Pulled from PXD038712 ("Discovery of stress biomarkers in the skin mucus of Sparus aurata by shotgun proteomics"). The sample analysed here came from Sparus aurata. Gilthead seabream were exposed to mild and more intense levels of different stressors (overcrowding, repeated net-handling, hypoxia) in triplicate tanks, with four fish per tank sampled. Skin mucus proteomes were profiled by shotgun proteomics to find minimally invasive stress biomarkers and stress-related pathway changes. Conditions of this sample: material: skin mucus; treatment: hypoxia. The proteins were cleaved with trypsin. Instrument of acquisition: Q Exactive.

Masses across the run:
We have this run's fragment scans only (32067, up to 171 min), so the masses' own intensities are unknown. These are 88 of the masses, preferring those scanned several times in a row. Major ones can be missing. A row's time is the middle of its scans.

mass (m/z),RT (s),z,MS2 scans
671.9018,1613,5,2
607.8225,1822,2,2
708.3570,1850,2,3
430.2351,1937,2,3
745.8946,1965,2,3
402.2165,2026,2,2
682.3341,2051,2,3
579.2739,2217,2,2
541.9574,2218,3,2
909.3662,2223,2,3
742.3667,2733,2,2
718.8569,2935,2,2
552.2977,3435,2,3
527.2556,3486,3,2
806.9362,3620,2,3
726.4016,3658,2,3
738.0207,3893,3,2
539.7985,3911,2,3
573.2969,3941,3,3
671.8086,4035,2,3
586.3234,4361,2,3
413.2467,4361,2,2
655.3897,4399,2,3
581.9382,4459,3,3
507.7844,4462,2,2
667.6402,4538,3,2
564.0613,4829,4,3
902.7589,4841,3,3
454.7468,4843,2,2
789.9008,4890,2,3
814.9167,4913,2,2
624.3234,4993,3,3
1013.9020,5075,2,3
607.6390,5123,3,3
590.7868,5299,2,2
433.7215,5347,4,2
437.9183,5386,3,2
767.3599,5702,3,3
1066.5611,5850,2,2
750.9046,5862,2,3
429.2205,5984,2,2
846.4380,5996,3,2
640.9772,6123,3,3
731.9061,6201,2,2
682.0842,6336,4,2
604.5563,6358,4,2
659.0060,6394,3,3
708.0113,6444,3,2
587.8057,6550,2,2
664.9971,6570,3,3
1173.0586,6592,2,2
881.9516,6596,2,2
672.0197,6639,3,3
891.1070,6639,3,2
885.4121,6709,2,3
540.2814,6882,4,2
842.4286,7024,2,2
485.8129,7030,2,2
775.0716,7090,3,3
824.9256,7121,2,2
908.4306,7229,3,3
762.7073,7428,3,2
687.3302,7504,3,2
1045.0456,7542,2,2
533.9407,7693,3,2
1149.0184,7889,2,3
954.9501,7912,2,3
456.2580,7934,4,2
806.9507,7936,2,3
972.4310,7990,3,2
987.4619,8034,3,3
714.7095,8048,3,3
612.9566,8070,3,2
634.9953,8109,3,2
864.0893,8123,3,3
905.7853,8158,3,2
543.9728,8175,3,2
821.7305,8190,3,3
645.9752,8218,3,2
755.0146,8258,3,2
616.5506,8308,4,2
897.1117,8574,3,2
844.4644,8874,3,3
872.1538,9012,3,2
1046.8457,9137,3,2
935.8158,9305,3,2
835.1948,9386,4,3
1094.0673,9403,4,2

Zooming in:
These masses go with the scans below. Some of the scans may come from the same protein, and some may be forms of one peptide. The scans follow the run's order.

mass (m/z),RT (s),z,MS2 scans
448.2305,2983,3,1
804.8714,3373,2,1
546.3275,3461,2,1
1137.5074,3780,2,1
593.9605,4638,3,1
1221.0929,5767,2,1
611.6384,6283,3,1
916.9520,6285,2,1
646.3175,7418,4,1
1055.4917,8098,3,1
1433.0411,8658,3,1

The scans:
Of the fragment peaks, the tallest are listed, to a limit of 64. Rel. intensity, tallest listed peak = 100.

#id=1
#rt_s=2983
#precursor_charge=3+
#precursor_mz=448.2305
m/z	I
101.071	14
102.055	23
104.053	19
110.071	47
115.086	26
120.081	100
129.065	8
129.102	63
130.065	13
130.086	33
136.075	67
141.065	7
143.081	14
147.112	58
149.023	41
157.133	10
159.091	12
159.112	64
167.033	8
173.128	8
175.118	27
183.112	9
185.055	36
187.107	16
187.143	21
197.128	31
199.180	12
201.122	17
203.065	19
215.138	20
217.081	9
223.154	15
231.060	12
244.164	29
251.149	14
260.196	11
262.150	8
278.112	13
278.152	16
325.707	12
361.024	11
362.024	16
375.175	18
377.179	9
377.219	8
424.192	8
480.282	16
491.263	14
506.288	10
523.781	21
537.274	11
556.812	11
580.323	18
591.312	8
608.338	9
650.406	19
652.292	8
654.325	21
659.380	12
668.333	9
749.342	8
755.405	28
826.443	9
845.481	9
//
Identified fragments: 120.08 = imm(F) | 129.10 = y1-H2O | 147.11 = y1 | 110.07 = imm(H) | 130.09 = y1-NH3 | 244.16 = y2 | 203.07 = a2 | 650.41 = y5 | 231.06 = b2 | 325.71 = y5++ | 556.81 = y9++ | 506.29 = y8++
Proposed sequence: DDTDFVHRIPK
Probability: 99%

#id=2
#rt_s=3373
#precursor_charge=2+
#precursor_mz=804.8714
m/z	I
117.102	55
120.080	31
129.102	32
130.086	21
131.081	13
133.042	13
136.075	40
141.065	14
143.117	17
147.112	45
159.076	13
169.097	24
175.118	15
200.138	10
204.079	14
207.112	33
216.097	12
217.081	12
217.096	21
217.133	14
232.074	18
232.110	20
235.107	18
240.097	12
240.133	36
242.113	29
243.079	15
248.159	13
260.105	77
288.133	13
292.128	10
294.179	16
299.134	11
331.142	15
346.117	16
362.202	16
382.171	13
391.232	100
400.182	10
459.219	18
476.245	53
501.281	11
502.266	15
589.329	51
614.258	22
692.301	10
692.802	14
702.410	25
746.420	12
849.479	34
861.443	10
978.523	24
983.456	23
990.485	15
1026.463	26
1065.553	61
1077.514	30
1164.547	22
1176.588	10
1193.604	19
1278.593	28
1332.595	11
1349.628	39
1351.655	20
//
Identified fragments: 391.23 = y3 | 260.11 = b2 | 147.11 = y1 | 1349.63 = y12 | 129.10 = y1-H2O | 120.08 = imm(F) | 1077.51 = y9 | 1278.59 = y11 | 1164.55 = y10 | 130.09 = y1-NH3 | 232.11 = a2 | 294.18 = y2 | 346.12 = internal C[Carbamidomethyl]AN | 502.27 = y4-NH3 | 990.49 = y8 | 331.14 = b3 | 133.04 = imm(C(cam)) | 746.42 = y6 | 1332.60 = y12-NH3 | 501.28 = y4-H2O | 861.44 = y7
Proposed sequence: VC[Carbamidomethyl]ANSSEDNLQPFK
Probability: 99%

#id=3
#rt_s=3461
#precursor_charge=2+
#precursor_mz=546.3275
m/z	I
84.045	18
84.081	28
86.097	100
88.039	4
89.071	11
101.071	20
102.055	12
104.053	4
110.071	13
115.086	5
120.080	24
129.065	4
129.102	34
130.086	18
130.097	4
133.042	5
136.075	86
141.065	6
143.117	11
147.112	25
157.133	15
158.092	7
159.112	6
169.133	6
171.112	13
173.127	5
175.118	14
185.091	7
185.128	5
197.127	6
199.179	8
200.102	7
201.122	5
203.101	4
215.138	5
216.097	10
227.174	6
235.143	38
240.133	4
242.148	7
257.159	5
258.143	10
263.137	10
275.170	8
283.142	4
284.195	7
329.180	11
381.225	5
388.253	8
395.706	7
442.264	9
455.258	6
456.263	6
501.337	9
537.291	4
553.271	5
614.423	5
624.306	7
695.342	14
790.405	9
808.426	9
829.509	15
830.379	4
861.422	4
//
Identified fragments: 86.10 = imm(L/I) | 136.08 = imm(Y) | 235.14 = a2 | 129.10 = y1-H2O | 84.08 = imm(K-NH3) | 147.11 = y1 | 101.07 = imm(Q) | 130.09 = y1-NH3 | 84.05 = imm(Q-NH3) | 829.51 = y7 | 329.18 = internal SQI | 258.14 = y2-NH3 | 263.14 = b2 | 216.10 = internal SQ | 501.34 = y4 | 442.26 = internal SQIL | 388.25 = y3 | 275.17 = y2 | 199.18 = internal IL-CO | 242.15 = internal QI | 227.17 = internal IL | 614.42 = y5 | 257.16 = y2-H2O
Proposed sequence: VYSQILIQK
Probability: 99%

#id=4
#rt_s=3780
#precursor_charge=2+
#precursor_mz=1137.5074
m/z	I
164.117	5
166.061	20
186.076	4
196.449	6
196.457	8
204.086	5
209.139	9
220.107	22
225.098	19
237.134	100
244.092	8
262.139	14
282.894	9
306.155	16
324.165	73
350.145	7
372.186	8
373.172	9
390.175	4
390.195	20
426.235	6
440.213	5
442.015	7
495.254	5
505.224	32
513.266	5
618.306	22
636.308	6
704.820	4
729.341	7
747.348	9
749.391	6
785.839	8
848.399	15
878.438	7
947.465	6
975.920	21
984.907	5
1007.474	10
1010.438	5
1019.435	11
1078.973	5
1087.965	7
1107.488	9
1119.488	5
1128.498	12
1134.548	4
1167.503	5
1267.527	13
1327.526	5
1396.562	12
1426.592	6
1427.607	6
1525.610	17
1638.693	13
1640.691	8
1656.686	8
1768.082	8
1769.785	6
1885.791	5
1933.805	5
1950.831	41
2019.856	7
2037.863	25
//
Identified fragments: 237.13 = b2 | 324.17 = b3 | 1950.83 = y17 | 505.22 = y4 | 2037.86 = y18 | 618.31 = y5 | 975.92 = y17++ | 390.20 = y3 | 225.10 = internal HS | 1525.61 = y12 | 306.16 = b3-H2O | 848.40 = y7 | 262.14 = y2 | 1638.69 = y13 | 1267.53 = y10 | 1396.56 = y11 | 1128.50 = precursor-H2O++ | 1019.44 = y18++ | 1007.47 = b10 | 209.14 = a2 | 373.17 = y3-NH3 | 747.35 = y6 | 1107.49 = y9 | 372.19 = y3-H2O | 1656.69 = b15 | 244.09 = internal DQ | 729.34 = y6-H2O | 1087.97 = y19++ | 878.44 = b9 | 2019.86 = y18-H2O | 636.31 = b7 | 1769.79 = b16 | 1427.61 = b13 13C | 1426.59 = b13 | 749.39 = b8 | 947.47 = y8 | 426.24 = internal PSGAL | 1933.81 = y17-NH3 | 1167.50 = b11 | 1327.53 = b12 | 1010.44 = y18-H2O++
Proposed sequence: VHSPSGALEEC[Carbamidomethyl]C[Carbamidomethyl]VTEIDQDK
Probability: 99%

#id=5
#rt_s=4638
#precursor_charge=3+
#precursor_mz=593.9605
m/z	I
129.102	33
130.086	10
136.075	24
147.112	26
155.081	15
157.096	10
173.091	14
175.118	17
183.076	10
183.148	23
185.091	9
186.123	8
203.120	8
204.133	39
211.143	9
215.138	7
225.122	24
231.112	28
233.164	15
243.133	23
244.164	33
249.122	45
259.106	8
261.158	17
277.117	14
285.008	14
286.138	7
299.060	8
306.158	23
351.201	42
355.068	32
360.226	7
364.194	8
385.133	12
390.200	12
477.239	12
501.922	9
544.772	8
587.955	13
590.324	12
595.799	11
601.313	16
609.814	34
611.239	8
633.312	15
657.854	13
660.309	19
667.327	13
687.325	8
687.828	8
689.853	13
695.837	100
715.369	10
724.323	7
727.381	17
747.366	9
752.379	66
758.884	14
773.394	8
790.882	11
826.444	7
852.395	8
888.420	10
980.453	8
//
Identified fragments: 695.84 = y11++ | 752.38 = y12++ | 249.12 = a2 | 609.81 = y9++ | 306.16 = y2 | 175.12 = y1 | 277.12 = b2 | 667.33 = y10++ | 587.96 = precursor-H2O+++ | 390.20 = b3 | 501.92 = y12+++ | 259.11 = b2-H2O | 687.83 = y11-NH3++ 13C | 687.33 = y11-NH3++ | 286.14 = internal LGD
Proposed sequence: EFLGDLQRKEEEMR
Probability: 90%

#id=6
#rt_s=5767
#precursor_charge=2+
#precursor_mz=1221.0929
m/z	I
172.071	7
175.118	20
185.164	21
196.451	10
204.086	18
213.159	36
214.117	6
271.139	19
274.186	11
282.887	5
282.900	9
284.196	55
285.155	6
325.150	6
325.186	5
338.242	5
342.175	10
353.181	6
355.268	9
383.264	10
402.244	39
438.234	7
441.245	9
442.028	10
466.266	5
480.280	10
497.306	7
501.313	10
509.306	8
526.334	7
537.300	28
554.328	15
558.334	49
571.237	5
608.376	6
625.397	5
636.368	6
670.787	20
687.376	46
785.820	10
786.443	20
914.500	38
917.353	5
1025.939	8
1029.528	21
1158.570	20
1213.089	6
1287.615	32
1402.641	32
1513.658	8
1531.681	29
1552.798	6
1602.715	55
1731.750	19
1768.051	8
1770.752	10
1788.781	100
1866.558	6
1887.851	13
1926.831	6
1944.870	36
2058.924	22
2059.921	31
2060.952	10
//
Identified fragments: 1788.78 = y16 | 1602.72 = y14 | 284.20 = b3 | 558.33 = y5 | 687.38 = y6 | 402.24 = y3 | 914.50 = y8 | 213.16 = b2 | 1944.87 = y18 | 1402.64 = y12 | 1287.62 = y11 | 2059.92 = y19 13C | 1531.68 = y13 | 537.30 = b6-NH3 | 2058.92 = y19 | 185.16 = a2 | 1029.53 = y9 | 175.12 = y1 | 786.44 = y7 | 1158.57 = y10 | 271.14 = internal VNG | 1731.75 = y15 | 554.33 = b6 | 1887.85 = y17 | 274.19 = y2 | 342.18 = internal AVNG | 480.28 = b5-NH3 | 501.31 = y4 | 383.26 = b4 | 355.27 = a4 | 1513.66 = y13-H2O | 497.31 = b5 | 526.33 = a6 | 172.07 = internal NG | 214.12 = internal VN | 285.16 = internal AVN | 636.37 = b7-NH3
Proposed sequence: VLAVNGVGEAEDEEDQVEGVQVR
Probability: 99%

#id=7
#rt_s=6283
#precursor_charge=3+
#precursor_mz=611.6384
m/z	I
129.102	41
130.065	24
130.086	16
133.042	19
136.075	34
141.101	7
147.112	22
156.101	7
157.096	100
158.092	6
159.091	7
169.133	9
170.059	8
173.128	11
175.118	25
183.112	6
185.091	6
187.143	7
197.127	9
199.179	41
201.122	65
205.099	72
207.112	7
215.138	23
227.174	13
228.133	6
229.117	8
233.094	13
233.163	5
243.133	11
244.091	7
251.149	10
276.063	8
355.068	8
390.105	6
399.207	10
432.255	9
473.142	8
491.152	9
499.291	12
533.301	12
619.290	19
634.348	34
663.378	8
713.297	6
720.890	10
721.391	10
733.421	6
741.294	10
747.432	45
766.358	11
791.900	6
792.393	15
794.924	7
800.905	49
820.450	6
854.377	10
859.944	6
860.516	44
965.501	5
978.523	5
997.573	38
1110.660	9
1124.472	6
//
Identified fragments: 205.10 = a2 | 800.91 = y14++ | 747.43 = y7 | 860.52 = y8 | 997.57 = y9 | 634.35 = y6 | 175.12 = y1 | 133.04 = imm(C(cam)) | 233.09 = b2 | 499.29 = y9++ | 533.30 = y5 | 721.39 = y13++ 13C | 720.89 = y13++ | 491.15 = internal C[Carbamidomethyl]DNT | 1110.66 = y10 | 432.26 = y4 | 663.38 = y12++ | 390.11 = internal C[Carbamidomethyl]DN | 791.90 = y14-H2O++ | 158.09 = y1-NH3
Proposed sequence: TMC[Carbamidomethyl]DNTLHLLTTTVGR
Probability: 99%

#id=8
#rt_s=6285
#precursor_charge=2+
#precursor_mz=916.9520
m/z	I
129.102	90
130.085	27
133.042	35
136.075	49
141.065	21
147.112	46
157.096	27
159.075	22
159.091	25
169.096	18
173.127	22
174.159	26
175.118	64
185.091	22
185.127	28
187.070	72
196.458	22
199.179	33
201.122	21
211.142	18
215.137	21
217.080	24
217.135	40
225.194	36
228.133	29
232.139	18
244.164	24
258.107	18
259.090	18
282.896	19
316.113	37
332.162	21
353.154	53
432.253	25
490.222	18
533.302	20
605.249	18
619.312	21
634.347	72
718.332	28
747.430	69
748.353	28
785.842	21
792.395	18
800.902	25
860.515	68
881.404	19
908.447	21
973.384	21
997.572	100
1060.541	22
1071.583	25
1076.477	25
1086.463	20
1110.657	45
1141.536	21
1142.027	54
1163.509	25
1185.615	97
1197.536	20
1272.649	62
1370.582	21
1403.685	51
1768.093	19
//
The same neutral mass as scan 7, in a different charge state and at about the same time. The peaks in common include that scan's y4, y5, y6, y7, y8, y9, y10 and y14++.
Identified fragments: 997.57 = y9 | 634.35 = y6 | 747.43 = y7 | 860.52 = y8 | 175.12 = y1 | 1110.66 = y10 | 133.04 = imm(C(cam)) | 432.25 = y4 | 800.90 = y14++ | 973.38 = b8 | 533.30 = y5 | 1086.46 = b9 | 232.14 = y2 | 792.40 = y14-NH3++
Proposed sequence: TMC[Carbamidomethyl]DNTLHLLTTTVGR
Probability: 99%
Another precursor seems to contribute: GEELMSPLNLEQASSAR/2 at m/z 916.45, with 187.07 = b2 | 316.11 = b3 | 619.31 = y6 | 748.35 = y7 | 1185.62 = y11 | 1272.65 = y12 | 1403.69 = y13

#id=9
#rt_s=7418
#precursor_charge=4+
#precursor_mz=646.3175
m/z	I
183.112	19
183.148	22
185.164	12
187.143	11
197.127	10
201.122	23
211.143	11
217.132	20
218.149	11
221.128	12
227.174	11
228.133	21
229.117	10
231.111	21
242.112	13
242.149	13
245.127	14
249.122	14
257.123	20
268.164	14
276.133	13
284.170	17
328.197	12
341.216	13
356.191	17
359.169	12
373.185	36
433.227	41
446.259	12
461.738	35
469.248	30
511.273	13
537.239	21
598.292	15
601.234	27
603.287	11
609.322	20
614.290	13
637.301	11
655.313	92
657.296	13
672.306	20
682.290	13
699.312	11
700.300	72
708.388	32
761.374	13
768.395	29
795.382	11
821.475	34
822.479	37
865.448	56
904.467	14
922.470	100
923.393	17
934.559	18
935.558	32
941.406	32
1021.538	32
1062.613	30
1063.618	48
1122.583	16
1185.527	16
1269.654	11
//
Identified fragments: 922.47 = y10 | 655.31 = y7 | 700.30 = b6 | 865.45 = y9 | 433.23 = y9++ | 373.19 = internal PFQ | 461.74 = y10++ | 1021.54 = y11 | 941.41 = b9 | 469.25 = y5 | 768.40 = y8 | 601.23 = b5 | 201.12 = internal TV | 183.15 = internal PL-CO | 231.11 = internal FT-H2O | 217.13 = internal PF-CO | 672.31 = a6 | 183.11 = internal TV-H2O | 923.39 = b9-H2O | 284.17 = y2 | 1185.53 = b11 | 1122.58 = y12 | 598.29 = y6 | 245.13 = internal PF | 904.47 = y10-H2O | 268.16 = internal GPL | 249.12 = internal FT | 657.30 = b12++ | 511.27 = y11++ | 682.29 = b6-H2O | 242.11 = internal PGS | 276.13 = internal FQ | 614.29 = internal PGSPFQ | 221.13 = internal FT-CO | 637.30 = y7-H2O | 1269.65 = y13 | 211.14 = internal PL | 197.13 = internal VP
Proposed sequence: YN[Deamidated]GQHVPGSPFQFTVGPLGEGGAHK
Probability: 95%

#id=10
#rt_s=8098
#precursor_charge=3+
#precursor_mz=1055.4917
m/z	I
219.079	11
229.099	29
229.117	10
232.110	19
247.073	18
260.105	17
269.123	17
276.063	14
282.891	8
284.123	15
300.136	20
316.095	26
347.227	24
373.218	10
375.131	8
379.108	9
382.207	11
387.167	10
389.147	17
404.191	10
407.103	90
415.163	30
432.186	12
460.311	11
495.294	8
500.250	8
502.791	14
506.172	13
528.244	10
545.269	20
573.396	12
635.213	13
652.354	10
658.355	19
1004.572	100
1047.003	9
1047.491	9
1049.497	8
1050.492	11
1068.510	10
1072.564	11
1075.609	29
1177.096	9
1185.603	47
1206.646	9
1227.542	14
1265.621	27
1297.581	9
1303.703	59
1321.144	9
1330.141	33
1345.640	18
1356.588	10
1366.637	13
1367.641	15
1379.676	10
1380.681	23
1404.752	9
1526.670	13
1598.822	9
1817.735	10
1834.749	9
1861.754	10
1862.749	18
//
Identified fragments: 1004.57 = y9 | 407.10 = b3 | 1303.70 = y12 | 1185.60 = y21++ | 1330.14 = y23++ | 1075.61 = y10 | 229.10 = internal PM | 1265.62 = y22++ | 347.23 = y3 | 300.14 = internal PMA | 545.27 = internal PGNYL | 232.11 = internal C[Carbamidomethyl]V-CO | 658.36 = internal PGNYLI | 1862.75 = b15 13C | 247.07 = b2 | 260.11 = internal C[Carbamidomethyl]V | 269.12 = internal PGN | 389.15 = internal C[Carbamidomethyl]VE | 284.12 = internal PEG | 276.06 = internal DC[Carbamidomethyl] | 502.79 = y9++ | 506.17 = b4 | 635.21 = b5 | 573.40 = y5 | 432.19 = internal PGNY | 1072.56 = y19++ | 460.31 = y4 | 219.08 = a2 | 229.12 = internal VE | 1379.68 = y24++ | 652.35 = y12++ | 1861.75 = b15 | 1404.75 = y13 | 1206.65 = y11 | 1321.14 = y23-H2O++ | 379.11 = a3 | 1177.10 = y21-NH3++ | 375.13 = internal DC[Carbamidomethyl]V
Proposed sequence: MDC[Carbamidomethyl]VEC[Carbamidomethyl]PEGYRVTYTPMAPGNYLISIK
Probability: 99%

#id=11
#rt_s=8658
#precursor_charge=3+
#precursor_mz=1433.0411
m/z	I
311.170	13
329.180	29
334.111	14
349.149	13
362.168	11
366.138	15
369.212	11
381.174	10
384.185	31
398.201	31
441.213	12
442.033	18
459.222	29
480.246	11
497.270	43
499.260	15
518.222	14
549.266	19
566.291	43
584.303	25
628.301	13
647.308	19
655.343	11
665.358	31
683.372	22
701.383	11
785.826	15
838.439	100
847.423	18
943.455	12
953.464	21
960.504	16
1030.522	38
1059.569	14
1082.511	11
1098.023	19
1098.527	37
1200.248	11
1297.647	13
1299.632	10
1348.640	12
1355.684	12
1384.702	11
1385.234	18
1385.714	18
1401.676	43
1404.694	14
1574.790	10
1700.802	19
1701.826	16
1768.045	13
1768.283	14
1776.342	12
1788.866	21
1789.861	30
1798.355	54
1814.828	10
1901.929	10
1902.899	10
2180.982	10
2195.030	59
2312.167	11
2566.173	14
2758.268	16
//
Identified fragments: 838.44 = y7 | 2195.03 = y20 | 1798.36 = y32++ | 497.27 = b5-H2O | 1098.53 = y20++ 13C | 398.20 = b4-H2O | 459.22 = internal PPYT | 329.18 = b3 | 584.30 = b6-H2O | 683.37 = b7-H2O | 953.46 = y8 | 1098.02 = y20++ | 499.26 = y4 | 2566.17 = y23 | 628.30 = y5 | 311.17 = b3-H2O | 1082.51 = y9 | 362.17 = internal PYT | 701.38 = b7 | 655.34 = internal PPYTPV | 1814.83 = y16
Proposed sequence: SQLSVSVPPYTPVFLDGWQPPVSDSTSQTLEDPIESQHK selected as M+1
Probability: 90%

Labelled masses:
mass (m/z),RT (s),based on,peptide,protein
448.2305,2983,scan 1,DDTDFVHRIPK,PFKP
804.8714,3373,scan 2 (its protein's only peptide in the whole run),VC[Carbamidomethyl]ANSSEDNLQPFK,FMN1 (rests on one peptide)
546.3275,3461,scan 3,VYSQILIQK,eps8l1a
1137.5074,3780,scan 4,VHSPSGALEEC[Carbamidomethyl]C[Carbamidomethyl]VTEIDQDK,flna
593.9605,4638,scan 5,EFLGDLQRKEEEMR,SEPTIN8
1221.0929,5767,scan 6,VLAVNGVGEAEDEEDQVEGVQVR,PACSIN3
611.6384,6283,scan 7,TMC[Carbamidomethyl]DNTLHLLTTTVGR,mroh1
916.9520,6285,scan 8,TMC[Carbamidomethyl]DNTLHLLTTTVGR,mroh1
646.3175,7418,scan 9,YN[Deamidated]GQHVPGSPFQFTVGPLGEGGAHK,flna
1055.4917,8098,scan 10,MDC[Carbamidomethyl]VEC[Carbamidomethyl]PEGYRVTYTPMAPGNYLISIK,flna
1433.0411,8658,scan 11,SQLSVSVPPYTPVFLDGWQPPVSDSTSQTLEDPIESQHK selected as M+1,eps8l1a

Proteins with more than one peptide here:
- Scans 3 and 11: 2 peptides of EPS8 signaling adaptor L1a (eps8l1a, A0A671W900). These scans cover residues 210-248 and 494-502 of its 540 residues.
- Scans 4, 9 and 10: 3 peptides of Filamin A (flna, A0A671TL89). These scans cover residues 2133-2157, 2285-2304 and 2391-2417 of its 2561 residues.